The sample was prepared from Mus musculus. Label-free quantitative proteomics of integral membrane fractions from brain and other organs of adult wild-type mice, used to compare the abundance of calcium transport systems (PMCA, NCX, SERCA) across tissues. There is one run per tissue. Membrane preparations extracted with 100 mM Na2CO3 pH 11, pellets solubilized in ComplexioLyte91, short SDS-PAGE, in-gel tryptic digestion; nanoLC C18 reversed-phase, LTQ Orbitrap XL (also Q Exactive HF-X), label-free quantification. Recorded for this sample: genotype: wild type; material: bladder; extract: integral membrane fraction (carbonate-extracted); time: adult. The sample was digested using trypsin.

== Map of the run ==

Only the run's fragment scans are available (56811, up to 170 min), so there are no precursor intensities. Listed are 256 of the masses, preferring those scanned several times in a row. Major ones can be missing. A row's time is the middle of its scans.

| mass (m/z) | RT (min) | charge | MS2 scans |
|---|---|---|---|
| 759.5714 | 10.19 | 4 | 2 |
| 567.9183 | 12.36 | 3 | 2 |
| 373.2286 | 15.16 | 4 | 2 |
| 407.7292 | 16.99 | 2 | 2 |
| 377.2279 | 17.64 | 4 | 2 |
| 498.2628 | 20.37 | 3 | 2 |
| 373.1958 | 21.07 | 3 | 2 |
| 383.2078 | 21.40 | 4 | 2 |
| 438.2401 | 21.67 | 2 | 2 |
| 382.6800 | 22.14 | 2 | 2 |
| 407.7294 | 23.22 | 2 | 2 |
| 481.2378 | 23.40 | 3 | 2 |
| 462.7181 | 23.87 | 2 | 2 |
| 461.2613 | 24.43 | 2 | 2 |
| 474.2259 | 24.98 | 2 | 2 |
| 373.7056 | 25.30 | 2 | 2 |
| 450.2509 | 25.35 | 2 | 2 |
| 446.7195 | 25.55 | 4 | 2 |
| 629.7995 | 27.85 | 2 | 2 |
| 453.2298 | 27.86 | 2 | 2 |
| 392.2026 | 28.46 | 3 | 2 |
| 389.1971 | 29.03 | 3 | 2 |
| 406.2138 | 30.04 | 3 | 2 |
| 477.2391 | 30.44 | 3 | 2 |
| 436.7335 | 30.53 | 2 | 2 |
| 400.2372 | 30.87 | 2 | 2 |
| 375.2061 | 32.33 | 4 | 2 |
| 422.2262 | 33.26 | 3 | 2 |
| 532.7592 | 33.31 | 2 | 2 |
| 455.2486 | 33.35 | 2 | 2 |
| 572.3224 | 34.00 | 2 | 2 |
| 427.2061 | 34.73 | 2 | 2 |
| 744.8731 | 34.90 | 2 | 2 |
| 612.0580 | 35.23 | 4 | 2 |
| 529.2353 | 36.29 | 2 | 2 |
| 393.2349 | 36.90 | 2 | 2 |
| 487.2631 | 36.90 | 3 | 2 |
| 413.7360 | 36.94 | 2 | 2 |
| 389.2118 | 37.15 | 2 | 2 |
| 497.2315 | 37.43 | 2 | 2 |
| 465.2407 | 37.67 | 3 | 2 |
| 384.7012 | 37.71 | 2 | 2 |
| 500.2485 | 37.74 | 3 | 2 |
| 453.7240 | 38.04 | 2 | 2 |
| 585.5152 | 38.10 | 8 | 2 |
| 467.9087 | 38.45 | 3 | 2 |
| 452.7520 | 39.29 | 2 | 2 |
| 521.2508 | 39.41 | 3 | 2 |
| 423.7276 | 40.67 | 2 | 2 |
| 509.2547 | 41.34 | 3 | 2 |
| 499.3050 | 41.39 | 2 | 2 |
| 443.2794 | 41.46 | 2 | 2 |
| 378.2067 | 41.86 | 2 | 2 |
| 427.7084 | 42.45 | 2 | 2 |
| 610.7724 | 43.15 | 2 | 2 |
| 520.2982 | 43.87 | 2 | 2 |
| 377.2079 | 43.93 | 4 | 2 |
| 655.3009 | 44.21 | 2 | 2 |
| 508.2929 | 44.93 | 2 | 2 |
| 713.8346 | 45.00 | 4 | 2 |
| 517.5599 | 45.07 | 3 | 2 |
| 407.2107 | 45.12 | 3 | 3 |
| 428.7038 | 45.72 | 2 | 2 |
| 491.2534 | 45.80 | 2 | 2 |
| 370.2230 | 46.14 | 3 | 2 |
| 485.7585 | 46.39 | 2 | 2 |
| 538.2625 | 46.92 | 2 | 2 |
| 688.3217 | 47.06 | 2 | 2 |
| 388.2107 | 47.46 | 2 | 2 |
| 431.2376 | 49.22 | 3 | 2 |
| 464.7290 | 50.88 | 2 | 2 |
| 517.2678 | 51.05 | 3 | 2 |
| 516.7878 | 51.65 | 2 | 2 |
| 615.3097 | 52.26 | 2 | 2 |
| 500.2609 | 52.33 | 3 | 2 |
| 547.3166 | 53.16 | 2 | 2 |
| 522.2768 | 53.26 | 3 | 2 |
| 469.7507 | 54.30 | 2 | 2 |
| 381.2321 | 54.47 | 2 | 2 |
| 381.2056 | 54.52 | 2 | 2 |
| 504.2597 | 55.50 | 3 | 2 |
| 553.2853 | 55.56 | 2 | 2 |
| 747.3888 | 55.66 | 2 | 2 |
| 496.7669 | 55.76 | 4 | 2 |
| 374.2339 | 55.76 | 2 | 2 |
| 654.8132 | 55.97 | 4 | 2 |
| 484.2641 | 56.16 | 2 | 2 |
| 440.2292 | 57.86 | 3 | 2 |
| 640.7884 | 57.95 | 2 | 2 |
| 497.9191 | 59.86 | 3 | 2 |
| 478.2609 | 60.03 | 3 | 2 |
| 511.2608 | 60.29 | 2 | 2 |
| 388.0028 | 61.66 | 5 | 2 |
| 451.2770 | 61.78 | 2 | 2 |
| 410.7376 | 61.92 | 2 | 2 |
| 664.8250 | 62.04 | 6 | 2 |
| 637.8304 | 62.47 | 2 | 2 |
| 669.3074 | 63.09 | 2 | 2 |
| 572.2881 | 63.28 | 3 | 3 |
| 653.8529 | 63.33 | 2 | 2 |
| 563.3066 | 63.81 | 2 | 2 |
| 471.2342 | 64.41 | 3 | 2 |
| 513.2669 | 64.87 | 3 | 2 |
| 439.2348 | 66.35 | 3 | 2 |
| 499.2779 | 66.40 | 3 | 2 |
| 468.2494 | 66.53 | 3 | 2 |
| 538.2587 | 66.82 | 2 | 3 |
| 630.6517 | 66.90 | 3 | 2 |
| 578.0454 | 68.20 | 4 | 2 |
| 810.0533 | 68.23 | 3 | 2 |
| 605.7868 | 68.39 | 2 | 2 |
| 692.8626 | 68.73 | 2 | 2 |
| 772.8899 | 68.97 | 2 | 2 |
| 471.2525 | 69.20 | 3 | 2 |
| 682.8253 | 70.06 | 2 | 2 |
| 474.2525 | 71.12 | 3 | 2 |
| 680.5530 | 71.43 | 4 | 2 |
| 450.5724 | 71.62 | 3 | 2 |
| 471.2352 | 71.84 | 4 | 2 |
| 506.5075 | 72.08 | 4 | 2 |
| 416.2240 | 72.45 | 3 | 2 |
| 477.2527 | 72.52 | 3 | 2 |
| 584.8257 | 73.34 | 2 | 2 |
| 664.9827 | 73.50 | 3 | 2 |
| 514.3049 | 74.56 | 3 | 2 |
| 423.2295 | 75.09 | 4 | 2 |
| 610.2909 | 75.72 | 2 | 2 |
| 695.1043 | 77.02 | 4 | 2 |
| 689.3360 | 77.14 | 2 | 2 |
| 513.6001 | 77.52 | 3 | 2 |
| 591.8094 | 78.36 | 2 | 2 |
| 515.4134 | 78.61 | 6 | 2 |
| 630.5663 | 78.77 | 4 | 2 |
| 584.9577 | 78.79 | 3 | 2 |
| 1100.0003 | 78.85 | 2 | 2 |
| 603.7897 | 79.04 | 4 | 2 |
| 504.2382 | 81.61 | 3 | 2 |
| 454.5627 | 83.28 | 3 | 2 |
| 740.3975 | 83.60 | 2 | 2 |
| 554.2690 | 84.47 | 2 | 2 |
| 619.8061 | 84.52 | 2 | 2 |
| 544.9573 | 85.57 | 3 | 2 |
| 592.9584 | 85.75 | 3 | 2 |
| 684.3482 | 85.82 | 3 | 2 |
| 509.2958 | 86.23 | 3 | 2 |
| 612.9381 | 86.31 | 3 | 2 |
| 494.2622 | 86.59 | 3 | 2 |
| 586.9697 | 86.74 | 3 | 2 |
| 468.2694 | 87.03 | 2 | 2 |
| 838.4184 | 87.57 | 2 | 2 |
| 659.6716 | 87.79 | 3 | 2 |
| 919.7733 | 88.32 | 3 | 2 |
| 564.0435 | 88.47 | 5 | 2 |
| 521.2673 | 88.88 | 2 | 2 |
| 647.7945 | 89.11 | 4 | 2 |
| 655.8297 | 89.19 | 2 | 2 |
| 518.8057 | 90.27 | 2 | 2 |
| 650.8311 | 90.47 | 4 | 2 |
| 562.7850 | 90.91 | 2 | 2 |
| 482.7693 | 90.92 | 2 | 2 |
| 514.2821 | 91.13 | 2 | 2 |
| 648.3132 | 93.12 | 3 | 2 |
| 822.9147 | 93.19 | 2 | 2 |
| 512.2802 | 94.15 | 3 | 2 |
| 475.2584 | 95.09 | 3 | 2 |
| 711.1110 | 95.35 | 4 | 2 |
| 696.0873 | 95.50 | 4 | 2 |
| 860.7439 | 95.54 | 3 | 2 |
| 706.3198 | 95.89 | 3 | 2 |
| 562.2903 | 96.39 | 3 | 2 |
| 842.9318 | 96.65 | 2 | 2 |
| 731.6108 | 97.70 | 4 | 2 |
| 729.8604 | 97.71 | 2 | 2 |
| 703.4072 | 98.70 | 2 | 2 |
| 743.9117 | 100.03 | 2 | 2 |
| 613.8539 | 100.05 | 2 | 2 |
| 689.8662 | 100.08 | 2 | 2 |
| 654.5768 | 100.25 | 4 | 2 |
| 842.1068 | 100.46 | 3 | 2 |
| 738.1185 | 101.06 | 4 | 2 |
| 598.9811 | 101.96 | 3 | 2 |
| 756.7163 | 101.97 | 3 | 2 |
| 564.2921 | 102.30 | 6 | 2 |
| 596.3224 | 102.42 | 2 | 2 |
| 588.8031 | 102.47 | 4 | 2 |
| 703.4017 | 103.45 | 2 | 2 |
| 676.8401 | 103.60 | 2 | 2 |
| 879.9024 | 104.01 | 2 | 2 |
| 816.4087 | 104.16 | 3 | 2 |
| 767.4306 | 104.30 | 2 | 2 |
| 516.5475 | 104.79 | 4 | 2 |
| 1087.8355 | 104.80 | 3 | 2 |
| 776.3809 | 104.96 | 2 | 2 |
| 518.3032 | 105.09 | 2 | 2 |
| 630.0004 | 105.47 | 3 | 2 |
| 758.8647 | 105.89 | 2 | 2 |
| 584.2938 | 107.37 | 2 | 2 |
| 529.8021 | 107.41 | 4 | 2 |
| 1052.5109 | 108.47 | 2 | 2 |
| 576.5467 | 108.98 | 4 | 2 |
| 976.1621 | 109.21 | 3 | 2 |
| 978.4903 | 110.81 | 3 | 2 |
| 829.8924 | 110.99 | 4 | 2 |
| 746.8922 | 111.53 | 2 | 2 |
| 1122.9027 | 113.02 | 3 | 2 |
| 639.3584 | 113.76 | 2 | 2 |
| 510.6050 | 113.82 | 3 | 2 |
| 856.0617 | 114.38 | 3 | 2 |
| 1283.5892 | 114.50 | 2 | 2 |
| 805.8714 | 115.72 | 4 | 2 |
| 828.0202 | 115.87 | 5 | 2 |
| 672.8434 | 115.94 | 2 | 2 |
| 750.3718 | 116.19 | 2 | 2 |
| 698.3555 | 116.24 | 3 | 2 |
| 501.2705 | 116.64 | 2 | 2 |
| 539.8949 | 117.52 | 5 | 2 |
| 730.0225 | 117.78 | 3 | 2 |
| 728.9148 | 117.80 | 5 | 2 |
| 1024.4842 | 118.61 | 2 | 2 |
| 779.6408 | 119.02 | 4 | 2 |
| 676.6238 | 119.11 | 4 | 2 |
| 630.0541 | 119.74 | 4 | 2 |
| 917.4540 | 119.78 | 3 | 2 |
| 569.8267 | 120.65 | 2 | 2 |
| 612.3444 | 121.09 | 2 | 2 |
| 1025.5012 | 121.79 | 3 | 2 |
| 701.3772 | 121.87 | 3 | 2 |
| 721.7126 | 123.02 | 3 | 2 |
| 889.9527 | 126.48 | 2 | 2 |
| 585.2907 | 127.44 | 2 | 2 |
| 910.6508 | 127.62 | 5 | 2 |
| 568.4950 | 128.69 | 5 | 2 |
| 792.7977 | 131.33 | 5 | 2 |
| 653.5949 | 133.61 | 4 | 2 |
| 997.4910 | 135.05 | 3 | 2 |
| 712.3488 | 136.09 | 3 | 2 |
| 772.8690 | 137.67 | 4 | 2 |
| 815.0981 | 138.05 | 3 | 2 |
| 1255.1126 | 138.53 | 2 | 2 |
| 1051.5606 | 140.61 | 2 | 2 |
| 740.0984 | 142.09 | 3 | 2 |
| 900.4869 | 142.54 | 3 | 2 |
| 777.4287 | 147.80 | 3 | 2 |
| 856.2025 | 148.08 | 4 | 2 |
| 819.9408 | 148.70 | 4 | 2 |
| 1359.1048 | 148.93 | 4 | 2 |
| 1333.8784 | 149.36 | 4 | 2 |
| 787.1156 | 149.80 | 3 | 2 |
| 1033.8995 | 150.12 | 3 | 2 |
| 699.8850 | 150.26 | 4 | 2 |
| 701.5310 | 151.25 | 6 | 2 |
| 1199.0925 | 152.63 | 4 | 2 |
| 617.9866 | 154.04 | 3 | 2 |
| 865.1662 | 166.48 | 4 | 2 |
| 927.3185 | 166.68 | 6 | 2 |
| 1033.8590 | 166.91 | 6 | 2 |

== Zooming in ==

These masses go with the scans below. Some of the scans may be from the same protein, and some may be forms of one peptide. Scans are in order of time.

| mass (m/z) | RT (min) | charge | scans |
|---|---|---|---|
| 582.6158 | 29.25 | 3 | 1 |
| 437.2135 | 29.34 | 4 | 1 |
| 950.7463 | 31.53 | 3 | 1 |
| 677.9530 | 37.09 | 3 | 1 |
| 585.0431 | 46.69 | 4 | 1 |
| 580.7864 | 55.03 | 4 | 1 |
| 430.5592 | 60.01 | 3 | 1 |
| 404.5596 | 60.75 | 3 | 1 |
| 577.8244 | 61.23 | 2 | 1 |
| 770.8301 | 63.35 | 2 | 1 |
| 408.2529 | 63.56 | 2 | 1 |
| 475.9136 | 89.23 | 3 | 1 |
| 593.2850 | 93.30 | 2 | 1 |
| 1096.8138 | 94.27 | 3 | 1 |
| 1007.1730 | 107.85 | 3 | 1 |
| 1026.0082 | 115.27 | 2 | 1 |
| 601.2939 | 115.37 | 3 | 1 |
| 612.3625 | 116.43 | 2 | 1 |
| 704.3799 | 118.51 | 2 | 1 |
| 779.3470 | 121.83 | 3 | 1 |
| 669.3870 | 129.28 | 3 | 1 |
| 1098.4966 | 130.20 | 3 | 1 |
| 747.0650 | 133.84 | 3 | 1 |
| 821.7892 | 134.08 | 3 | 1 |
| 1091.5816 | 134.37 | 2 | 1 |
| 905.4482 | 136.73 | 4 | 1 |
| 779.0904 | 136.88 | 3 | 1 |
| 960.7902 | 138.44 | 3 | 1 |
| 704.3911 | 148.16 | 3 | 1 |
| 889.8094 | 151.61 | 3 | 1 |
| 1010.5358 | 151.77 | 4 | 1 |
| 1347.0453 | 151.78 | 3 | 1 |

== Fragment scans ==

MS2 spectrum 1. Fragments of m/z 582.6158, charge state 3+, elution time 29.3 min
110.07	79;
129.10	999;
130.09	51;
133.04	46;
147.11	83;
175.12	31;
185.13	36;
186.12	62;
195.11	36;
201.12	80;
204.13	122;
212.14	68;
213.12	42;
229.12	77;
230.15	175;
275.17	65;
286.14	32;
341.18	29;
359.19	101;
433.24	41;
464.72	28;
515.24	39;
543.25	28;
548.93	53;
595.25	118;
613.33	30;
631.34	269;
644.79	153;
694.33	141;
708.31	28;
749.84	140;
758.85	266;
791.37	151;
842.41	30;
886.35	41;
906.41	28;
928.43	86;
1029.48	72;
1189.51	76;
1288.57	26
Match: TKEVVC(+57.02)THC(+57.02)PTGTAGK (99%)
Source protein: Laminin subunit gamma-1 (Lamc1, P02468)
Annotated peaks: 110.07 -> imm H, 129.10 -> y1-H2O, 130.09 -> y1-NH3, 133.04 -> imm C(cam), 147.11 -> y1, 186.12 -> y2-H2O, 201.12 -> int EV-CO, 204.13 -> y2, 212.14 -> b2-H2O, 213.12 -> b2-NH3, 229.12 -> int EV, 230.15 -> b2, 275.17 -> y3, 341.18 -> b3-H2O, 359.19 -> b3, 433.24 -> y5, 464.72 -> y9(2+), 515.24 -> y10(2+), 548.93 -> y15(3+), 595.25 -> y11(2+), 613.33 -> y7-H2O, 631.34 -> y7, 644.79 -> y12(2+), 694.33 -> y13(2+), 749.84 -> y14-H2O(2+), 758.85 -> y14(2+), 791.37 -> y8, 928.43 -> y9, 1029.48 -> y10, 1189.51 -> y11, 1288.57 -> y12

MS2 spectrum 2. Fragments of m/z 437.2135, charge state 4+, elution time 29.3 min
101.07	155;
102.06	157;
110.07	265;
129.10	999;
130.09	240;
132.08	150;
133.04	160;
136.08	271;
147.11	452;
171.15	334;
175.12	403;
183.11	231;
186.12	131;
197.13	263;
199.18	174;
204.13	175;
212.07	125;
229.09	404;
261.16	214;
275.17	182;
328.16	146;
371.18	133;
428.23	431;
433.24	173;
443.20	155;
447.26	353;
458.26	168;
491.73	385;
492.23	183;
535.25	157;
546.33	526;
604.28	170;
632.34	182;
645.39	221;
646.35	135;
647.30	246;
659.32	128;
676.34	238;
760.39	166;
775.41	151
The same neutral mass as scan 1, in a different charge state and at about the same time. Recurring here: that scan's y1, y2, y3 and y5.
Match: TKEVVC(+57.02)THC(+57.02)PTGTAGK (90%)
Source protein: Laminin subunit gamma-1 (Lamc1, P02468)
Annotated peaks: 102.06 -> imm E, 110.07 -> imm H, 129.10 -> y1-H2O, 130.09 -> y1-NH3, 133.04 -> imm C(cam), 147.11 -> y1, 186.12 -> y2-H2O, 204.13 -> y2, 275.17 -> y3, 433.24 -> y5, 458.26 -> b4

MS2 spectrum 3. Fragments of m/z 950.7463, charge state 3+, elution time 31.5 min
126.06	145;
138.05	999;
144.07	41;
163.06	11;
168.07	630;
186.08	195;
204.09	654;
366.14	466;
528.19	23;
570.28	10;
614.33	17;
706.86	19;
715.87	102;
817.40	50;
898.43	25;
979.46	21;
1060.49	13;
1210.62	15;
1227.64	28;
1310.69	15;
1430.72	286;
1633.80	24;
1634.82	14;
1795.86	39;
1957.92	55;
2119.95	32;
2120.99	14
Match: unidentified

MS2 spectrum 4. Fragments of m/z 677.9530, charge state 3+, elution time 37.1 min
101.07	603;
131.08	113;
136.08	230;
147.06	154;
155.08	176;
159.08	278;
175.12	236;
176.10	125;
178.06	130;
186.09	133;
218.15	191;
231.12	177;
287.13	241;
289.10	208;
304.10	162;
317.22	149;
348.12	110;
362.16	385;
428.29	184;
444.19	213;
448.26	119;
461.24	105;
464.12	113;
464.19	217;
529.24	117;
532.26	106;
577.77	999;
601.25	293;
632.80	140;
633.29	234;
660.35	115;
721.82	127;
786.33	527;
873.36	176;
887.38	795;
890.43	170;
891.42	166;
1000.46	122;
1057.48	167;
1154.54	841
Match: TGQC(+71.04)EC(+57.02)QPGITGQHC(+57.02)ER (75%)
Source protein: Laminin subunit gamma-1 (Lamc1, P02468), if the peptide is right
Annotated peaks: 101.07 -> imm Q, 131.08 -> a2, 155.08 -> int PG, 159.08 -> b2, 175.12 -> y1, 186.09 -> int GQ, 287.13 -> b3, 289.10 -> int C(+57.02)Q, 304.10 -> int C(+71.04)E, 444.19 -> y7(2+), 464.12 -> int C(+71.04)EC(+57.02), 464.19 -> y3, 529.24 -> y9(2+), 577.77 -> y10(2+), 601.25 -> y4, 632.80 -> y11-H2O(2+), 633.29 -> y11-NH3(2+), 721.82 -> y12(2+), 786.33 -> y6, 873.36 -> y14(2+), 887.38 -> y7, 1000.46 -> y8, 1057.48 -> y9, 1154.54 -> y10

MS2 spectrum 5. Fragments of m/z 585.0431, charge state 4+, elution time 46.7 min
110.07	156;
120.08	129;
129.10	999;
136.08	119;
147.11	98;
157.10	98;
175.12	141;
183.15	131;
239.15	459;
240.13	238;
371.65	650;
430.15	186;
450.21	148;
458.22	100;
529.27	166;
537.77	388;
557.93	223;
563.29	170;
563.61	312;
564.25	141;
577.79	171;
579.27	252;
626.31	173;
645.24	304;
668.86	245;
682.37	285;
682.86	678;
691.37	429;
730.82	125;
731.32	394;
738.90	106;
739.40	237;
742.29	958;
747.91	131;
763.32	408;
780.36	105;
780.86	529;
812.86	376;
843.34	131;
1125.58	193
Match: QKPSHRPGEGPPLITPGSAHNC(+57.02) (90%)
Source protein: FXYD domain-containing ion transport regulator 3 (Fxyd3, Q61835)
Annotated peaks: 110.07 -> imm H, 120.08 -> b2-H2O(2+), 239.15 -> b2-H2O, 240.13 -> b2-NH3, 371.65 -> y7(2+), 430.15 -> y3, 450.21 -> int PGSAH, 529.27 -> b10-NH3(2+), 537.77 -> b10(2+), 564.25 -> int PGSAHN, 577.79 -> b11-NH3(2+), 626.31 -> b12-NH3(2+), 645.24 -> y6, 682.37 -> b20(3+), 682.86 -> b13-NH3(2+), 691.37 -> b13(2+), 738.90 -> b14-H2O(2+), 739.40 -> b14-NH3(2+), 742.29 -> y7, 747.91 -> b14(2+), 843.34 -> y8

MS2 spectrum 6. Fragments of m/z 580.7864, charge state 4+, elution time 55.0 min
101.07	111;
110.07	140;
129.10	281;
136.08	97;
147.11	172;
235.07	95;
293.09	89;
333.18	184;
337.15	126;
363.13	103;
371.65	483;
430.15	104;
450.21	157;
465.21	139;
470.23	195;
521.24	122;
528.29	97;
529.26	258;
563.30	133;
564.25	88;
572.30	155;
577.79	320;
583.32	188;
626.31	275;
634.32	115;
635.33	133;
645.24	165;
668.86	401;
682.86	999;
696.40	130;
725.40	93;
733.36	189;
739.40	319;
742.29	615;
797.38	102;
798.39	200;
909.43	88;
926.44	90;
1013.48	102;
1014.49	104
Compared with scan 5, the neutral mass is about 17.03 Da lighter. Recurring here: scan 5's y3, y6, y7 and y7(2+). Shifted by that mass, divided by the ion's charge: scan 5's b10(2+) to 529.26, b13(2+) to 682.86, b14(2+) to 739.40.
Match: (-17.03)-QKPSHRPGEGPPLITPGSAHNC(+57.02) (90%)
Source protein: FXYD domain-containing ion transport regulator 3 (Fxyd3, Q61835)
Annotated peaks: 101.07 -> imm Q, 110.07 -> imm H, 293.09 -> y2, 363.13 -> y7-NH3(2+), 371.65 -> y7(2+), 430.15 -> y3, 450.21 -> int PGSAH, 529.26 -> b10(2+), 577.79 -> b11(2+), 626.31 -> b12(2+), 645.24 -> y6, 682.86 -> b13(2+), 739.40 -> b14(2+), 742.29 -> y7

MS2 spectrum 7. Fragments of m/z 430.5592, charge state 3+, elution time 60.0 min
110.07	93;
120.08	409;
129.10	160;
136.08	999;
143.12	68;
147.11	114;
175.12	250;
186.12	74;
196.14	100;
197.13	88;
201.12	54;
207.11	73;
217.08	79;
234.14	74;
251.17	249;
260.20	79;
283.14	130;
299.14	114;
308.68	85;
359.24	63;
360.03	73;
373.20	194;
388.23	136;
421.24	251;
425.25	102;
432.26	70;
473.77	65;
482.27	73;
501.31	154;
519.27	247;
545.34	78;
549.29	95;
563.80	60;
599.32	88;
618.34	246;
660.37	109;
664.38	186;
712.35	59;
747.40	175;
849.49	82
Match: YYNK(+57.02)YINVR (90%)
Source protein: ATP synthase F(0) complex subunit f, mitochondrial (Atp5mf, P56135)
Annotated peaks: 136.08 -> imm Y, 175.12 -> y1, 299.14 -> a2, 388.23 -> y3, 425.25 -> y6(2+), 482.27 -> y7(2+), 501.31 -> y4, 563.80 -> y8(2+), 664.38 -> y5, 849.49 -> y6

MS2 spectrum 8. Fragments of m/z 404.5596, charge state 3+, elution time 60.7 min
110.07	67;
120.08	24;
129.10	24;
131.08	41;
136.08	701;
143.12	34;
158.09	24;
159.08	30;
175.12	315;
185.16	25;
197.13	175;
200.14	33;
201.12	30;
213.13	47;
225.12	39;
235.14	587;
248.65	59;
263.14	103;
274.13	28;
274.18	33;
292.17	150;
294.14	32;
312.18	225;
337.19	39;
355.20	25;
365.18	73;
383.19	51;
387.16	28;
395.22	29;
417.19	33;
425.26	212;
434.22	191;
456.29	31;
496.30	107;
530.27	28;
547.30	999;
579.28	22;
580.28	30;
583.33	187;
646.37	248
Match: unknown

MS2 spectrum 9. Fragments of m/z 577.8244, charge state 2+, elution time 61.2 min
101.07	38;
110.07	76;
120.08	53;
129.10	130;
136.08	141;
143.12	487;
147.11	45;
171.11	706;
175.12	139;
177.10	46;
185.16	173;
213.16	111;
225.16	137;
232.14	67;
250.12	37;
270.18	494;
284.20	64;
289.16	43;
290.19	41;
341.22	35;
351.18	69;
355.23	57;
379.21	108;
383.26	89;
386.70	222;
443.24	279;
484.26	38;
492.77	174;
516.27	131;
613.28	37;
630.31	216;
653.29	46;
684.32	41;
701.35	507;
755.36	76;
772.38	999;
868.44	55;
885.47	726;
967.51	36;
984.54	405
Match: AVVLAANHFGR (99%)
Source protein: NAD(P) transhydrogenase, mitochondrial (Nnt, Q61941)
Annotated peaks: 110.07 -> imm H, 120.08 -> imm F, 143.12 -> a2, 171.11 -> b2, 175.12 -> y1, 185.16 -> int VL-CO, 213.16 -> int VL, 232.14 -> y2, 270.18 -> b3, 284.20 -> int VLA, 351.18 -> y6(2+), 379.21 -> y3, 383.26 -> b4, 386.70 -> y7(2+), 443.24 -> y8(2+), 484.26 -> y9-NH3(2+), 492.77 -> y9(2+), 516.27 -> y4, 613.28 -> y5-NH3, 630.31 -> y5, 684.32 -> y6-NH3, 701.35 -> y6, 755.36 -> y7-NH3, 772.38 -> y7, 868.44 -> y8-NH3, 885.47 -> y8, 967.51 -> y9-NH3, 984.54 -> y9

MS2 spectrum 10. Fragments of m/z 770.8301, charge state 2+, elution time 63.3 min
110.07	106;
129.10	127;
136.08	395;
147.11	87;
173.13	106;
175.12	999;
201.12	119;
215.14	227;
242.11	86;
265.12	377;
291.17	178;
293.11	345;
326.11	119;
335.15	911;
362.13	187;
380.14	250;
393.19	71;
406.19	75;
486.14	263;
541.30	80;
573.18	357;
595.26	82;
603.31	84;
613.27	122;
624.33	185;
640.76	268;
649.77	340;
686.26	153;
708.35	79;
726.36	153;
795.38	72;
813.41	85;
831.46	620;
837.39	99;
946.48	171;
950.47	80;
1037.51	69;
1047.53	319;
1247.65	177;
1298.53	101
Match: ELPGHTGYLSC(+47.98)C(+57.02)R (90%)
Source protein: Guanine nucleotide-binding protein G(I)/G(S)/G(T) subunit beta-2 (Gnb2, P62880) (or a close relative)
Annotated peaks: 110.07 -> imm H, 136.08 -> imm Y, 173.13 -> int LS-CO, 175.12 -> y1, 201.12 -> int LS, 215.14 -> a2, 335.15 -> y2, 393.19 -> int PGHT, 486.14 -> y3, 573.18 -> y4, 613.27 -> int PGHTGY, 640.76 -> y11-H2O(2+), 649.77 -> y11(2+), 686.26 -> y5, 837.39 -> b8-H2O, 950.47 -> b9-H2O, 1037.51 -> b10-H2O, 1298.53 -> y11

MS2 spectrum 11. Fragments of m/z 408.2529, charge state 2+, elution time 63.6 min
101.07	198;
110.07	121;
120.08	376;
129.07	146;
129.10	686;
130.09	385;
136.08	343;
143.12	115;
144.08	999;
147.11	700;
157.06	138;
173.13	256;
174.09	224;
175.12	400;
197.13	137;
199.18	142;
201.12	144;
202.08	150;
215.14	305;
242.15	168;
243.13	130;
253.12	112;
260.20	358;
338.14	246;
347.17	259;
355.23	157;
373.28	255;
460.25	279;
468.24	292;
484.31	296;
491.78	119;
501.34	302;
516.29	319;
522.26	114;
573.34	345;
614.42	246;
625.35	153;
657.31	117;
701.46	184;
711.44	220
Match: NSIQLLK (98%)
Source protein: Tyrosine-protein kinase FRK (Frk, Q922K9)
Annotated peaks: 101.07 -> imm Q, 129.10 -> y1-H2O, 130.09 -> y1-NH3, 147.11 -> y1, 174.09 -> a2, 202.08 -> b2, 260.20 -> y2, 355.23 -> int IQL, 373.28 -> y3, 484.31 -> y4-NH3, 501.34 -> y4, 614.42 -> y5, 701.46 -> y6

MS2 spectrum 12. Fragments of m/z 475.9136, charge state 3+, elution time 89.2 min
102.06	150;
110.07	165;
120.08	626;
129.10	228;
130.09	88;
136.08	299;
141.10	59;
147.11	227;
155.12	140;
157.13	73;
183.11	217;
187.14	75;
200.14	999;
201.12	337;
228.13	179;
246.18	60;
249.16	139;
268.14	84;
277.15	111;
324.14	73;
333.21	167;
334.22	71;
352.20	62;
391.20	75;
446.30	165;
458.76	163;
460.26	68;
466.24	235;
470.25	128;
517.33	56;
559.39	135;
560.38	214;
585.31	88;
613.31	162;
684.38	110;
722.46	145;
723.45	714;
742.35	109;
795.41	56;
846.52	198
Match: (-17.03)-QRPTFETLHWK (99%)
Source protein: Tyrosine-protein kinase FRK (Frk, Q922K9)
Annotated peaks: 102.06 -> imm E, 110.07 -> imm H, 120.08 -> imm F, 129.10 -> y1-H2O, 130.09 -> y1-NH3, 147.11 -> y1, 268.14 -> b2, 352.20 -> int TLH, 466.24 -> b4, 470.25 -> y3, 585.31 -> a5, 613.31 -> b5, 684.38 -> y5, 742.35 -> b6, 795.41 -> y6-H2O

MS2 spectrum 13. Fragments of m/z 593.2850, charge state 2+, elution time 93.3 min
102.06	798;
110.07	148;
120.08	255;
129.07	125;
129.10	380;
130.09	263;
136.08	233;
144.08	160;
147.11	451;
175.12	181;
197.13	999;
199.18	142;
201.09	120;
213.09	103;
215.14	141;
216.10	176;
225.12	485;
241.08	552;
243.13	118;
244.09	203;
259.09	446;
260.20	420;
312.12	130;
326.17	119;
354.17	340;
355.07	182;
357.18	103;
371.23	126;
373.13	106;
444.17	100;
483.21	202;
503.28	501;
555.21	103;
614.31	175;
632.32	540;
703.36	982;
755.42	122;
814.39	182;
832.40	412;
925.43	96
Match: (-17.03)-QLEEAENELK (99%)
Source protein: Laminin subunit gamma-1 (Lamc1, P02468)
Annotated peaks: 102.06 -> imm E, 129.10 -> y1-H2O, 130.09 -> y1-NH3, 147.11 -> y1, 197.13 -> a2, 201.09 -> int EA, 215.14 -> int LE-CO, 216.10 -> int EN-CO, 225.12 -> b2, 241.08 -> int EE-H2O, 243.13 -> int LE, 244.09 -> int EN, 259.09 -> int EE, 260.20 -> y2, 326.17 -> a3, 354.17 -> b3, 357.18 -> int NEL, 371.23 -> y3-H2O, 444.17 -> int EAEN, 483.21 -> b4, 503.28 -> y4, 614.31 -> y5-H2O, 632.32 -> y5, 703.36 -> y6, 814.39 -> y7-H2O, 832.40 -> y7

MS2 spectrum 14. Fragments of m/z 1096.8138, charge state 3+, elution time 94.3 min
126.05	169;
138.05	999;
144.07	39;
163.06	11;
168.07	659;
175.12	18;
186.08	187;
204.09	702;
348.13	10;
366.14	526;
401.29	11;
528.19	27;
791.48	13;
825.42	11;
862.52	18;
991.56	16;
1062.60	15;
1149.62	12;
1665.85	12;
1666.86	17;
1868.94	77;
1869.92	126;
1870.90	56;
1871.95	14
Match: TAN(+1622.58)ETSAEAYNLLLR (90%)
Source protein: Laminin subunit gamma-1 (Lamc1, P02468)
Annotated peaks: 138.05 -> oxonium HexNAc fragment, 144.07 -> oxonium HexNAc fragment, 168.07 -> oxonium HexNAc-2H2O, 175.12 -> y1, 186.08 -> oxonium HexNAc-H2O, 204.09 -> oxonium HexNAc, 366.14 -> oxonium HexHexNAc, 401.29 -> y3, 528.19 -> oxonium Hex2HexNAc, 791.48 -> y6, 862.52 -> y7, 991.56 -> y8, 1062.60 -> y9, 1149.62 -> y10, 1665.85 -> Y0, 1666.86 -> Y0+i, 1868.94 -> Y1

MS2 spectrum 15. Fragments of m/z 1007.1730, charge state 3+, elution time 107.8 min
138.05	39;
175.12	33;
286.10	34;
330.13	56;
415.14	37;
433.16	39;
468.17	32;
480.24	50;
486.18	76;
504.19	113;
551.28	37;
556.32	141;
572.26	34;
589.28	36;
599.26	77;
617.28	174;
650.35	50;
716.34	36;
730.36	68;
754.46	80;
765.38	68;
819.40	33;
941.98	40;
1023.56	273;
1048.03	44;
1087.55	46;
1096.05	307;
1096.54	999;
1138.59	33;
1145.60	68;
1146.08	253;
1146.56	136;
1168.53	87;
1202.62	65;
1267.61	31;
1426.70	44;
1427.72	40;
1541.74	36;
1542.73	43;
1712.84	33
Match: SSEEALIVPPDAVAVDC(+57.02)KDPGDVVPVGQR (90%)
Source protein: Integral membrane protein 2B (Itm2b, O89051)
Annotated peaks: 175.12 -> y1, 286.10 -> b3-H2O, 330.13 -> int EEA, 415.14 -> b4-H2O, 433.16 -> b4, 480.24 -> int PPDAV, 486.18 -> b5-H2O, 504.19 -> b5, 551.28 -> int PPDAVA, 556.32 -> y5, 589.28 -> a6, 599.26 -> b6-H2O, 617.28 -> b6, 730.36 -> b7, 754.46 -> y7, 1023.56 -> y10, 1096.05 -> y21(2+), 1138.59 -> y11, 1426.70 -> y13, 1541.74 -> y14, 1542.73 -> y14+i

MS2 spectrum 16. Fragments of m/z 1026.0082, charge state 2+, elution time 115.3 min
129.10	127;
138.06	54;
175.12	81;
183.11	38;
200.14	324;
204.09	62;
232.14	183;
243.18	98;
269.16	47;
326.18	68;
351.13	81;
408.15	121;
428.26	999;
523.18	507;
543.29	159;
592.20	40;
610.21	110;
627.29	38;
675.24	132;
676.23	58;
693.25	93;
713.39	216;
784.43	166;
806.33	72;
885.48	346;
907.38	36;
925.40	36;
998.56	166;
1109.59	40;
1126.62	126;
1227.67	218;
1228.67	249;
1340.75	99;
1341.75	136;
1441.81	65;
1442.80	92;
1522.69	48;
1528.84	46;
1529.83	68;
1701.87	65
Match: KAC(+47.98)GDSTLTQITAGLDPVGR (90%)
Source protein: Guanine nucleotide-binding protein G(I)/G(S)/G(T) subunit beta-2 (Gnb2, P62880)
Annotated peaks: 175.12 -> y1, 183.11 -> b2-NH3, 200.14 -> b2, 232.14 -> y2, 351.13 -> b3, 408.15 -> b4, 428.26 -> y4, 523.18 -> b5, 543.29 -> y5, 592.20 -> b6-H2O, 610.21 -> b6, 693.25 -> b7-H2O, 713.39 -> y7, 784.43 -> y8, 806.33 -> b8-H2O, 885.48 -> y9, 907.38 -> b9-H2O, 925.40 -> b9, 998.56 -> y10, 1109.59 -> y11-NH3, 1126.62 -> y11, 1227.67 -> y12, 1228.67 -> y12+i, 1340.75 -> y13, 1341.75 -> y13+i, 1441.81 -> y14, 1442.80 -> y14+i, 1528.84 -> y15

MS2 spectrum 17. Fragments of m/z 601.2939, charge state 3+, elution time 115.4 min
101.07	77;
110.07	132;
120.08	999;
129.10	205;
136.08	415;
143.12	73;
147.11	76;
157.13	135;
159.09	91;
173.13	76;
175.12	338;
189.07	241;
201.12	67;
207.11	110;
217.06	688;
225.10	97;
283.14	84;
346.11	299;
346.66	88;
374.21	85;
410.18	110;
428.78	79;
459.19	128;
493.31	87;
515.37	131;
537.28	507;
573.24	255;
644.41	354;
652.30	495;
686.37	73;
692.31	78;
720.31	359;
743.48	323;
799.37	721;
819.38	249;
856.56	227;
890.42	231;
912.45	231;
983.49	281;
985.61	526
Match: SHGQYFVALFDYQAR (99%)
Source protein: Tyrosine-protein kinase FRK (Frk, Q922K9)
Annotated peaks: 101.07 -> imm Q, 110.07 -> imm H, 120.08 -> imm F, 136.08 -> imm Y, 175.12 -> y1, 225.10 -> b2, 374.21 -> y3, 410.18 -> b4, 537.28 -> y4, 573.24 -> b5, 652.30 -> y5, 692.31 -> a6, 720.31 -> b6, 799.37 -> y6, 819.38 -> b7, 890.42 -> b8, 912.45 -> y7, 983.49 -> y8

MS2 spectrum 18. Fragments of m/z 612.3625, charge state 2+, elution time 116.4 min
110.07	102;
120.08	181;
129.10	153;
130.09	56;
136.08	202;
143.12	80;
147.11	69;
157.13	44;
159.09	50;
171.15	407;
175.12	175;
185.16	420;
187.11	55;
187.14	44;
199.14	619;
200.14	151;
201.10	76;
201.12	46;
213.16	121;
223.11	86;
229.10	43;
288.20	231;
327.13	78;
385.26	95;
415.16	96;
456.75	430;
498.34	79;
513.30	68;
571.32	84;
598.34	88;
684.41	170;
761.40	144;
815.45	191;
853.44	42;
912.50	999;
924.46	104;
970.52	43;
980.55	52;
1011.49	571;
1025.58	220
Match: VVLPME(+57.02)LPIR (75%)
Source protein: Cytochrome c oxidase subunit 2 (Mtco2, P00405), if the peptide is right
Annotated peaks: 171.15 -> a2, 175.12 -> y1, 185.16 -> int VL-CO, 199.14 -> b2, 201.10 -> int PM-CO, 213.16 -> int VL, 229.10 -> int PM, 288.20 -> y2, 385.26 -> y3, 415.16 -> int PME(+57.02), 456.75 -> y7(2+), 498.34 -> y4, 513.30 -> y8(2+), 684.41 -> y5, 815.45 -> y6, 912.50 -> y7, 1025.58 -> y8

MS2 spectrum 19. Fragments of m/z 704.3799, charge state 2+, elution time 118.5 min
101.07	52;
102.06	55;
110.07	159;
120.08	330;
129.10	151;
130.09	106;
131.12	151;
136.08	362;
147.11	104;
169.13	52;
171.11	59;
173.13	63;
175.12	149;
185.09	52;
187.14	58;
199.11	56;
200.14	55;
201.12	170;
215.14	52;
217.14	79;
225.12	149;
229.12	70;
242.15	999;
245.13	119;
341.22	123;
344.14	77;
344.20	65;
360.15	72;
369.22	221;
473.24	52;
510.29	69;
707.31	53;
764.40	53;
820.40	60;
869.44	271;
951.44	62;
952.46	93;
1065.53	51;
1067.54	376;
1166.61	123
Match: IQVPTPFDLSYK (90%)
Source protein: Tyrosine-protein kinase FRK (Frk, Q922K9)
Annotated peaks: 101.07 -> imm Q, 120.08 -> imm F, 129.10 -> y1-H2O, 130.09 -> y1-NH3, 136.08 -> imm Y, 147.11 -> y1, 171.11 -> int PT-CO, 173.13 -> int LS-CO, 199.11 -> int PT, 201.12 -> int LS, 225.12 -> b2-NH3, 229.12 -> int DL, 242.15 -> b2, 341.22 -> b3, 360.15 -> int PFD, 510.29 -> y4, 869.44 -> y7, 1067.54 -> y9, 1166.61 -> y10

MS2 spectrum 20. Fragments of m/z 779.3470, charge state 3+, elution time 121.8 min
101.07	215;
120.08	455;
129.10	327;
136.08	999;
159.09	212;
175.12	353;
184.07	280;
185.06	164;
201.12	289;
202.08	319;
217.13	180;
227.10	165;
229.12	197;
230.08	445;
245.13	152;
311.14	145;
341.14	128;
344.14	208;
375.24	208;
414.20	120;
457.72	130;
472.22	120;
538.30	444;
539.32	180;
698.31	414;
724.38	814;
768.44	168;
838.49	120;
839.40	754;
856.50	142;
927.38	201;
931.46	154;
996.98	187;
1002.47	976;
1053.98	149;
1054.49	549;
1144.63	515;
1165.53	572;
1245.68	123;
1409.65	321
Match: NDPENKNDPFYYDWYSLR (99%)
Source protein: FXYD domain-containing ion transport regulator 3 (Fxyd3, Q61835)
Annotated peaks: 120.08 -> imm F, 136.08 -> imm Y, 159.09 -> imm W, 175.12 -> y1, 201.12 -> int SL, 202.08 -> a2, 217.13 -> int PF-CO, 227.10 -> int PE, 230.08 -> b2, 245.13 -> int PF, 341.14 -> b6-NH3(2+), 375.24 -> y3, 472.22 -> int NKND, 538.30 -> y4, 698.31 -> b6, 724.38 -> y5, 839.40 -> y6, 927.38 -> b8, 1002.47 -> y7, 1053.98 -> y16(2+), 1165.53 -> y8, 1409.65 -> y10

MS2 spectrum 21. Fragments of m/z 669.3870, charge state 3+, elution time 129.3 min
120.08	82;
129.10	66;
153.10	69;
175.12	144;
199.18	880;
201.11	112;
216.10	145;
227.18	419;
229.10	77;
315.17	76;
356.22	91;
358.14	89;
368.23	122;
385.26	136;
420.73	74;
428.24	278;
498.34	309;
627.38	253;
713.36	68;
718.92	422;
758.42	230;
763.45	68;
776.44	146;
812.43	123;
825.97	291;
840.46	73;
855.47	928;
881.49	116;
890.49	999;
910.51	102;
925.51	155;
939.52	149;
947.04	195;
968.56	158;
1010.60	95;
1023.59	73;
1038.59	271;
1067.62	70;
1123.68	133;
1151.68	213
Match: LLEVDNRVVLPMELPIR (99%)
Source protein: Cytochrome c oxidase subunit 2 (Mtco2, P00405)
Annotated peaks: 175.12 -> y1, 199.18 -> a2, 201.11 -> int PM-CO, 227.18 -> b2, 229.10 -> int PM, 356.22 -> b3, 358.14 -> int PME, 368.23 -> y3-NH3, 385.26 -> y3, 420.73 -> b7(2+), 428.24 -> y7(2+), 498.34 -> y4, 627.38 -> y5, 718.92 -> y12(2+), 758.42 -> y6, 776.44 -> y13(2+), 825.97 -> y14(2+), 840.46 -> b7, 855.47 -> y7, 881.49 -> y15-H2O(2+), 890.49 -> y15(2+), 939.52 -> b8, 947.04 -> y16(2+), 968.56 -> y8, 1010.60 -> a9, 1038.59 -> b9, 1067.62 -> y9, 1123.68 -> a10, 1151.68 -> b10
Apparently also in the isolation window: SQVLFAVVFTAR [z=2] - 216.10 -> b2, 315.17 -> b3, 763.45 -> y7, 910.51 -> y8, 1023.59 -> y9

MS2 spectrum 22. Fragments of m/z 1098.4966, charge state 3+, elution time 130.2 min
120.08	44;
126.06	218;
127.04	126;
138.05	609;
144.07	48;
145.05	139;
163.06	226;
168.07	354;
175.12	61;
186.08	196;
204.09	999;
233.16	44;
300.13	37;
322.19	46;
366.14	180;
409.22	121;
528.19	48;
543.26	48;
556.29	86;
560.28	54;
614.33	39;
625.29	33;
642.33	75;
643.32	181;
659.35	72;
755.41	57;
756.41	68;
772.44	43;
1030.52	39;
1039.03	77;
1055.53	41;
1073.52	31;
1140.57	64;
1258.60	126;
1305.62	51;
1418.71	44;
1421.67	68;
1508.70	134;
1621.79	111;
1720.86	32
Match: FLGNQVLSYGQN(+1216.42)LSFSFR (90%)
Source protein: Laminin subunit gamma-1 (Lamc1, P02468)
Annotated peaks: 120.08 -> imm F, 138.05 -> oxonium HexNAc fragment, 144.07 -> oxonium HexNAc fragment, 168.07 -> oxonium HexNAc-2H2O, 175.12 -> y1, 186.08 -> oxonium HexNAc-H2O, 204.09 -> oxonium HexNAc, 233.16 -> a2, 300.13 -> int GNQ, 322.19 -> y2, 366.14 -> oxonium HexHexNAc, 409.22 -> y3, 528.19 -> oxonium Hex2HexNAc, 543.26 -> b5-NH3, 556.29 -> y4, 560.28 -> b5, 642.33 -> b6-NH3, 643.32 -> y5, 659.35 -> b6, 755.41 -> b7-NH3, 756.41 -> y6, 772.44 -> b7, 1039.03 -> Y0(2+), 1055.53 -> y9, 1140.57 -> Y1(2+), 1305.62 -> y11, 1418.71 -> y12

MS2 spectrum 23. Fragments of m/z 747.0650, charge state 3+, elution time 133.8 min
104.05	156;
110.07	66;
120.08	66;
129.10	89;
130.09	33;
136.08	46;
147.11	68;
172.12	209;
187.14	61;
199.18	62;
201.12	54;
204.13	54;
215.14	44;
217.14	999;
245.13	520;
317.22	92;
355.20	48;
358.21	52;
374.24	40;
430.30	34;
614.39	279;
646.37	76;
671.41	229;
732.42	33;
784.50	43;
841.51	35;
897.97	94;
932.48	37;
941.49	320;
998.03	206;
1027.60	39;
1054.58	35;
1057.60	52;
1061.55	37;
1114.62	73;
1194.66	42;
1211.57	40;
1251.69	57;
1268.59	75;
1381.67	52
Match: MLISSEDVLH(+57.02)SWAVPSLGLK (30%)
Source protein: Cytochrome c oxidase subunit 2 (Mtco2, P00405), if the peptide is right
Annotated peaks: 104.05 -> imm M, 110.07 -> imm H, 129.10 -> y1-H2O, 130.09 -> y1-NH3, 147.11 -> y1, 201.12 -> int IS, 217.14 -> a2, 245.13 -> b2, 317.22 -> y3, 355.20 -> int AVPS, 358.21 -> b3, 430.30 -> y4, 614.39 -> y6, 732.42 -> y13(2+), 784.50 -> y8, 897.97 -> y16(2+), 932.48 -> y17-H2O(2+), 941.49 -> y17(2+), 998.03 -> y18(2+), 1054.58 -> y19(2+), 1057.60 -> y10, 1251.69 -> y11

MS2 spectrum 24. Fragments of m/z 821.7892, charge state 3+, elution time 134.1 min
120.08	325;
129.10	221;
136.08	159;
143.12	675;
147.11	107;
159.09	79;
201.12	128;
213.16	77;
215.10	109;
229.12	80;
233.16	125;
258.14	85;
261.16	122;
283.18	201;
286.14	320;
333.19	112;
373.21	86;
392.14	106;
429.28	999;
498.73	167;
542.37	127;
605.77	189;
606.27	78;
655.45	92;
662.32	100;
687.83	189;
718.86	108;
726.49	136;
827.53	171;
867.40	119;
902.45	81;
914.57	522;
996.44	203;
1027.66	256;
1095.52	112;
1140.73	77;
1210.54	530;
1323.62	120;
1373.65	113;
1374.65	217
Match: LFAQQC(+47.98)KEVDILISTALIPGKK (85%)
Source protein: NAD(P) transhydrogenase, mitochondrial (Nnt, Q61941)
Annotated peaks: 120.08 -> imm F, 129.10 -> y1-H2O, 147.11 -> y1, 201.12 -> int IS, 215.10 -> int VD, 229.12 -> int EV, 233.16 -> a2, 258.14 -> int KE, 261.16 -> b2, 283.18 -> int PGK, 373.21 -> int ISTA, 429.28 -> y4, 498.73 -> b8(2+), 542.37 -> y5, 605.77 -> b10(2+), 655.45 -> y6, 662.32 -> b11(2+), 718.86 -> b12(2+), 726.49 -> y7, 827.53 -> y8, 867.40 -> b7, 914.57 -> y9, 996.44 -> b8, 1027.66 -> y10, 1095.52 -> b9, 1140.73 -> y11, 1210.54 -> b10, 1323.62 -> b11

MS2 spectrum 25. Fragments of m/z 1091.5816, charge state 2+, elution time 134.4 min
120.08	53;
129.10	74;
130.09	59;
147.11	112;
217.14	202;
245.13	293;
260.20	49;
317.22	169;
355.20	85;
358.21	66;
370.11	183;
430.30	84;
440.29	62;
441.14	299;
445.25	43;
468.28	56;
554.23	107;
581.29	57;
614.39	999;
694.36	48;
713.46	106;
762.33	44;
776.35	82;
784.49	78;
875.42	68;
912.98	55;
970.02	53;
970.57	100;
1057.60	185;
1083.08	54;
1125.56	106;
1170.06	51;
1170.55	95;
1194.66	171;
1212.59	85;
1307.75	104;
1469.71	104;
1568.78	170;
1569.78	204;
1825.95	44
Match: MLISSEDVLHSWAVPSLGLK (99%)
Source protein: Cytochrome c oxidase subunit 2 (Mtco2, P00405)
Annotated peaks: 129.10 -> y1-H2O, 130.09 -> y1-NH3, 147.11 -> y1, 217.14 -> a2, 245.13 -> b2, 260.20 -> y2, 317.22 -> y3, 355.20 -> int AVPS, 358.21 -> b3, 430.30 -> y4, 445.25 -> b4, 468.28 -> int PSLGL, 614.39 -> y6, 713.46 -> y7, 776.35 -> b7, 784.49 -> y8, 875.42 -> b8, 912.98 -> y17(2+), 970.57 -> y9, 1057.60 -> y10, 1083.08 -> prec-NH3(2+), 1125.56 -> b10, 1194.66 -> y11, 1212.59 -> b11, 1307.75 -> y12, 1469.71 -> b13, 1568.78 -> b14, 1569.78 -> b14+i

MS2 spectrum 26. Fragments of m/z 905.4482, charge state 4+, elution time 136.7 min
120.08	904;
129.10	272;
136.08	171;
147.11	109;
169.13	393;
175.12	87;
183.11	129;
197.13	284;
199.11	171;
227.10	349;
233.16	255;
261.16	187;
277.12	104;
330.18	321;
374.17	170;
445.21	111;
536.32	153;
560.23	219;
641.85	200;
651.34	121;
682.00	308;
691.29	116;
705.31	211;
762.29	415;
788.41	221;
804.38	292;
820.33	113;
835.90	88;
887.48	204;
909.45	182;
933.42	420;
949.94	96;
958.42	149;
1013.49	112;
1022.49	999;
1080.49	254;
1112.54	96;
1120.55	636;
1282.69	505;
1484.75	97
Match: IFEEDAVEFISVPVPEFADSDPANIVHDFNKK (99%)
Source protein: Integral membrane protein 2B (Itm2b, O89051)
Annotated peaks: 120.08 -> imm F, 129.10 -> y1-H2O, 147.11 -> y1, 169.13 -> int VP-CO, 197.13 -> int VP, 199.11 -> int PE-CO, 227.10 -> int PE, 233.16 -> a2, 261.16 -> b2, 277.12 -> int FE, 374.17 -> int PEF, 536.32 -> y4, 560.23 -> int PEFAD, 641.85 -> y11(2+), 651.34 -> y5, 682.00 -> y18(3+), 705.31 -> b6, 788.41 -> y6, 804.38 -> b7, 835.90 -> y15(2+), 887.48 -> y7, 909.45 -> y16(2+), 933.42 -> b8, 1013.49 -> y18-H2O(2+), 1022.49 -> y18(2+), 1080.49 -> b9, 1120.55 -> y20(2+), 1282.69 -> y11, 1484.75 -> y13

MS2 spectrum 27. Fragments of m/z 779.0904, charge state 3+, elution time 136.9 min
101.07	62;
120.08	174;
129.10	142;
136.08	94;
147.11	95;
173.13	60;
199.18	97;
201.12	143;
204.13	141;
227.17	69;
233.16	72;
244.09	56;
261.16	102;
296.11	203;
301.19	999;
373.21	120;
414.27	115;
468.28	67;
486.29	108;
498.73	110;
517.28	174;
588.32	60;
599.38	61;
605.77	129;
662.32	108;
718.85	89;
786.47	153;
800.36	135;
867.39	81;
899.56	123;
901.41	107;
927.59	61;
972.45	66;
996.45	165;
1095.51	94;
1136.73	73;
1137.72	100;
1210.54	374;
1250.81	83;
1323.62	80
Against scan 24, this peptide measures about 128.10 Da lighter. Recurring here: scan 24's b8(2+), b9, b10, b10(2+), b11, b11(2+), b12(2+) and y1. Shifted by that mass: scan 24's y4 to 301.19 (y3 here), y5 to 414.27 (y4 here), y9 to 786.47 (y8 here), y10 to 899.56 (y9 here).
Match: LFAQQC(+47.98)KEVDILISTALIPGK (85%)
Source protein: NAD(P) transhydrogenase, mitochondrial (Nnt, Q61941)
Annotated peaks: 101.07 -> imm Q, 120.08 -> imm F, 129.10 -> y1-H2O, 147.11 -> y1, 173.13 -> int IS-CO, 199.18 -> int IL-CO, 201.12 -> int IS, 204.13 -> y2, 227.17 -> int IL, 233.16 -> a2, 261.16 -> b2, 301.19 -> y3, 373.21 -> int ISTA, 414.27 -> y4, 498.73 -> b8(2+), 588.32 -> b5, 605.77 -> b10(2+), 662.32 -> b11(2+), 718.85 -> b12(2+), 786.47 -> y8, 867.39 -> b7, 899.56 -> y9, 996.45 -> b8, 1095.51 -> b9, 1210.54 -> b10, 1323.62 -> b11

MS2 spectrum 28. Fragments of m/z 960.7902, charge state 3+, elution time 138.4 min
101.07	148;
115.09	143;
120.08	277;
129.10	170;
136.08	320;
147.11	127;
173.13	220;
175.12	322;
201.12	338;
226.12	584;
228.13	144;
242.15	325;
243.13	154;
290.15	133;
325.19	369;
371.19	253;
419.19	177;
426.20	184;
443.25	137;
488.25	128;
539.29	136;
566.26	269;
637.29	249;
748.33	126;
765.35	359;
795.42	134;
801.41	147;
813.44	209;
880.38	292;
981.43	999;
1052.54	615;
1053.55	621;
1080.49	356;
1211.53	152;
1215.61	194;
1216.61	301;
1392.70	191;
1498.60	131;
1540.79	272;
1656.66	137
Match: LQELESLIANLGTGDDMVTDQAFEDR (99%)
Source protein: Laminin subunit gamma-1 (Lamc1, P02468)
Annotated peaks: 101.07 -> imm Q, 120.08 -> imm F, 173.13 -> int SL-CO, 175.12 -> y1, 201.12 -> int SL, 228.13 -> int NL, 242.15 -> b2, 243.13 -> int EL, 290.15 -> y2, 371.19 -> b3, 419.19 -> y3, 443.25 -> int LESL, 566.26 -> y4, 637.29 -> y5, 748.33 -> y6-NH3, 765.35 -> y6, 795.42 -> b7-H2O, 813.44 -> b7, 880.38 -> y7, 981.43 -> y8, 1080.49 -> y9, 1211.53 -> y10, 1498.60 -> y13

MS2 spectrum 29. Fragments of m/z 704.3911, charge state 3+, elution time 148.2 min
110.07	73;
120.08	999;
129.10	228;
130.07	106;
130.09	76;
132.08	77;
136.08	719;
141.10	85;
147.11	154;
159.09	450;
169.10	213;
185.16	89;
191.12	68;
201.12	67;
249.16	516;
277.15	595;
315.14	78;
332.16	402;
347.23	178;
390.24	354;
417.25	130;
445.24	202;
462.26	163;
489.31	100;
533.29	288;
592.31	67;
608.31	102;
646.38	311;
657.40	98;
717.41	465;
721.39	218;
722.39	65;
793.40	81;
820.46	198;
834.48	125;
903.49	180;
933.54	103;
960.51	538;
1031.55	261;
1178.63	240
Match: YLLVPAYIFAGWAIADSLK (99%)
Source protein: Dol-P-Glc:Glc(2)Man(9)GlcNAc(2)-PP-Dol alpha-1,2-glucosyltransferase (Alg10b, Q3UGP8)
Annotated peaks: 120.08 -> imm F, 129.10 -> y1-H2O, 130.09 -> y1-NH3, 136.08 -> imm Y, 141.10 -> int PA-CO, 147.11 -> y1, 159.09 -> imm W, 169.10 -> int PA, 201.12 -> int SL, 249.16 -> a2, 277.15 -> b2, 315.14 -> int AGW, 332.16 -> int PAY, 347.23 -> y3, 390.24 -> b3, 445.24 -> int PAYI, 462.26 -> y4, 489.31 -> b4, 533.29 -> y5, 592.31 -> int PAYIF, 646.38 -> y6, 657.40 -> b6, 717.41 -> y7, 820.46 -> b7, 903.49 -> y8, 933.54 -> b8, 960.51 -> y9, 1031.55 -> y10, 1178.63 -> y11

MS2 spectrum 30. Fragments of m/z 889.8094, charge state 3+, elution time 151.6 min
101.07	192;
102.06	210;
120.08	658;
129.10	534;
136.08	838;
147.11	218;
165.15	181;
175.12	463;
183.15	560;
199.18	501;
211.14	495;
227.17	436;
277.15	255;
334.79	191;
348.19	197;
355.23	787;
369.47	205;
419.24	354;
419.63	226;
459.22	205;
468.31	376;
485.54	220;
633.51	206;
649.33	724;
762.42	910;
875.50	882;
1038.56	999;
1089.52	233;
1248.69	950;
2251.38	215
Match: LIQLYAVC(+57.02)TLEDPIYIITELMR (90%)
Source protein: Tyrosine-protein kinase FRK (Frk, Q922K9)
Annotated peaks: 101.07 -> imm Q, 102.06 -> imm E, 136.08 -> imm Y, 175.12 -> y1, 183.15 -> int PI-CO, 199.18 -> a2, 211.14 -> int PI, 227.17 -> b2, 277.15 -> int LY, 348.19 -> int LYA, 355.23 -> b3, 419.24 -> y3, 468.31 -> b4, 649.33 -> y5, 762.42 -> y6, 875.50 -> y7, 1038.56 -> y8, 1248.69 -> y10

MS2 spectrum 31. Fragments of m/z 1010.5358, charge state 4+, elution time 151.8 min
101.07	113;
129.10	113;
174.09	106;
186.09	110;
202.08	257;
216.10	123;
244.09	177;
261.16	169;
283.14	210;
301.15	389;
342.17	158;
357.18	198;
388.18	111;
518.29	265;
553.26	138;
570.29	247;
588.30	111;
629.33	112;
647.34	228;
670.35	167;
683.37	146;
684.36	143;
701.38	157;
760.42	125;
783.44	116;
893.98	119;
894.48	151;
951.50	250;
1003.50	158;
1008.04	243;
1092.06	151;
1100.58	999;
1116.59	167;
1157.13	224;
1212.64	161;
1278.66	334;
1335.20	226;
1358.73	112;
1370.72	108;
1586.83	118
Match: NSVSSLLSQLNNLLDQLGQLDTVDLNKLNEIEGSLNK (99%)
Source protein: Laminin subunit gamma-1 (Lamc1, P02468)
Annotated peaks: 101.07 -> imm Q, 129.10 -> y1-H2O, 174.09 -> a2, 186.09 -> int GQ, 202.08 -> b2, 216.10 -> int SQ, 244.09 -> int DQ, 261.16 -> y2, 283.14 -> b3-H2O, 301.15 -> b3, 342.17 -> int LNN, 357.18 -> int LDQ, 388.18 -> b4, 518.29 -> y5, 570.29 -> b6-H2O, 588.30 -> b6, 629.33 -> y6-H2O, 647.34 -> y6, 683.37 -> b7-H2O, 684.36 -> b7-NH3, 701.38 -> b7, 760.42 -> y7, 893.98 -> y16(2+), 894.48 -> y16(2+)+i, 951.50 -> y17(2+), 1003.50 -> y9, 1008.04 -> y18(2+), 1092.06 -> y20-NH3(2+), 1100.58 -> y20(2+), 1116.59 -> y10, 1157.13 -> y21(2+), 1212.64 -> y22-NH3(2+), 1278.66 -> y23(2+), 1335.20 -> y24(2+), 1358.73 -> y12, 1370.72 -> b13, 1586.83 -> y14

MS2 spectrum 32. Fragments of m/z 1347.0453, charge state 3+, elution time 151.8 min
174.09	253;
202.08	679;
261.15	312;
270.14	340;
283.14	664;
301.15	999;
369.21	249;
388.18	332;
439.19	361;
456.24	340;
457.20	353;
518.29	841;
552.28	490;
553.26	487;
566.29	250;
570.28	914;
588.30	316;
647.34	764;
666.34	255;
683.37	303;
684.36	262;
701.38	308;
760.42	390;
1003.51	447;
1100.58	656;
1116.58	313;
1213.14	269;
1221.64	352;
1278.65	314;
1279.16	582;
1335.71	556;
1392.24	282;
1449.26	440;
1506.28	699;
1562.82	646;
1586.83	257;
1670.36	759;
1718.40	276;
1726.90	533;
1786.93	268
Same neutral mass as scan 31, in a different charge state and at about the same time. Recurring here: that scan's y5, y6, y7, y9, y10, y14, y20(2+) and y23(2+).
Match: NSVSSLLSQLNNLLDQLGQLDTVDLNKLNEIEGSLNK (90%)
Source protein: Laminin subunit gamma-1 (Lamc1, P02468)
Annotated peaks: 174.09 -> a2, 202.08 -> b2, 261.15 -> y2, 283.14 -> b3-H2O, 301.15 -> b3, 388.18 -> b4, 456.24 -> int NLLD, 457.20 -> b5-H2O, 518.29 -> y5, 570.28 -> b6-H2O, 588.30 -> b6, 647.34 -> y6, 683.37 -> b7-H2O, 684.36 -> b7-NH3, 701.38 -> b7, 760.42 -> y7, 1003.51 -> y9, 1100.58 -> y20(2+), 1116.58 -> y10, 1278.65 -> y23(2+), 1279.16 -> y23(2+)+i, 1586.83 -> y14, 1726.90 -> b16, 1786.93 -> y16

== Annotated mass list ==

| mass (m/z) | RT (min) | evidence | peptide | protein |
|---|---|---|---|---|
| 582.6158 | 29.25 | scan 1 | TKEVVC(+57.02)THC(+57.02)PTGTAGK | Lamc1 |
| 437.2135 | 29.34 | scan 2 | TKEVVC(+57.02)THC(+57.02)PTGTAGK | Lamc1 |
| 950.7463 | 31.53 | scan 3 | unknown | - |
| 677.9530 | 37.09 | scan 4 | TGQC(+71.04)EC(+57.02)QPGITGQHC(+57.02)ER (uncertain) | Lamc1, if the peptide is right |
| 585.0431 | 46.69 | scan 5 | QKPSHRPGEGPPLITPGSAHNC(+57.02) | Fxyd3 |
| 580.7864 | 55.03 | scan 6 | (-17.03)-QKPSHRPGEGPPLITPGSAHNC(+57.02) | Fxyd3 |
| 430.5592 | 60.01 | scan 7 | YYNK(+57.02)YINVR | Atp5mf |
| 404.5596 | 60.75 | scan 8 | unknown | - |
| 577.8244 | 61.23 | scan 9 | AVVLAANHFGR | Nnt |
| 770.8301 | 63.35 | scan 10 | ELPGHTGYLSC(+47.98)C(+57.02)R | Gnb2 (or a close relative) |
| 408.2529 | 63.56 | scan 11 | NSIQLLK | Frk |
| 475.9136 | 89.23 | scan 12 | (-17.03)-QRPTFETLHWK | Frk |
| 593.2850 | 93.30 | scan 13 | (-17.03)-QLEEAENELK | Lamc1 |
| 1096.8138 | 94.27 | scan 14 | TAN(+1622.58)ETSAEAYNLLLR | Lamc1 |
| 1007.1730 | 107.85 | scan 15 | SSEEALIVPPDAVAVDC(+57.02)KDPGDVVPVGQR | Itm2b |
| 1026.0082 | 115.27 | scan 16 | KAC(+47.98)GDSTLTQITAGLDPVGR | Gnb2 |
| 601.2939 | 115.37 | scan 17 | SHGQYFVALFDYQAR | Frk |
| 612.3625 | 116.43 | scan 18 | VVLPME(+57.02)LPIR (uncertain) | Mtco2, if the peptide is right |
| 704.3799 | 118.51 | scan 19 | IQVPTPFDLSYK | Frk |
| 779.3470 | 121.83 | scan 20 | NDPENKNDPFYYDWYSLR | Fxyd3 |
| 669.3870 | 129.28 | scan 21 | LLEVDNRVVLPMELPIR | Mtco2 |
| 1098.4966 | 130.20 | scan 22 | FLGNQVLSYGQN(+1216.42)LSFSFR | Lamc1 |
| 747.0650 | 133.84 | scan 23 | MLISSEDVLH(+57.02)SWAVPSLGLK (only a guess) | Mtco2, if the peptide is right |
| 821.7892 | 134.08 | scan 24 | LFAQQC(+47.98)KEVDILISTALIPGKK | Nnt |
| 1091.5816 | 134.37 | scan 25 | MLISSEDVLHSWAVPSLGLK | Mtco2 |
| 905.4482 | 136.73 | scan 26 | IFEEDAVEFISVPVPEFADSDPANIVHDFNKK | Itm2b |
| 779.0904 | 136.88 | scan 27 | LFAQQC(+47.98)KEVDILISTALIPGK | Nnt |
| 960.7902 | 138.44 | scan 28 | LQELESLIANLGTGDDMVTDQAFEDR | Lamc1 |
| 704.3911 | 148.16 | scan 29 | YLLVPAYIFAGWAIADSLK | Alg10b |
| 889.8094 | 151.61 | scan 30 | LIQLYAVC(+57.02)TLEDPIYIITELMR | Frk |
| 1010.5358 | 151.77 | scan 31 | NSVSSLLSQLNNLLDQLGQLDTVDLNKLNEIEGSLNK | Lamc1 |
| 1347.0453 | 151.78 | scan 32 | NSVSSLLSQLNNLLDQLGQLDTVDLNKLNEIEGSLNK | Lamc1 |

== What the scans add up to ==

- Scans 1, 2, 13, 14, 22, 28, 31 and 32: 6 peptides of Laminin subunit gamma-1 (Lamc1, P02468). These scans cover residues 563-580, 785-800, 1047-1072, 1201-1215, 1465-1474 and 1506-1542 of its 1607 residues. Scan 4 may belong here too.
- Scans 5, 6 and 20: 2 peptides of FXYD domain-containing ion transport regulator 3 (Fxyd3, Q61835). These scans cover residues 21-38 and 67-88 of its 88 residues.
- Scans 9, 24 and 27: 3 peptides of NAD(P) transhydrogenase, mitochondrial (Nnt, Q61941). These scans cover residues 203-213 and 303-324 of its 1086 residues.
- Scans 10 and 16: 2 peptides of Guanine nucleotide-binding protein G(I)/G(S)/G(T) subunit beta-2 (Gnb2, P62880). These scans cover residues 23-42 and 138-150 of its 340 residues. 1 of the peptides could also come from a close relative.
- Scans 11, 12, 17, 19 and 30: 5 peptides of Tyrosine-protein kinase FRK (Frk, Q922K9). These scans cover residues 49-63, 218-229, 239-245, 296-317 and 483-493 of its 512 residues.
- Scans 15 and 26: 2 peptides of Integral membrane protein 2B (Itm2b, O89051). These scans cover residues 22-50 and 121-152 of its 266 residues.
- Scans 21 and 25: 2 peptides of Cytochrome c oxidase subunit 2 (Mtco2, P00405). These scans cover residues 135-171 of its 227 residues. Scans 18 and 23 may belong here too.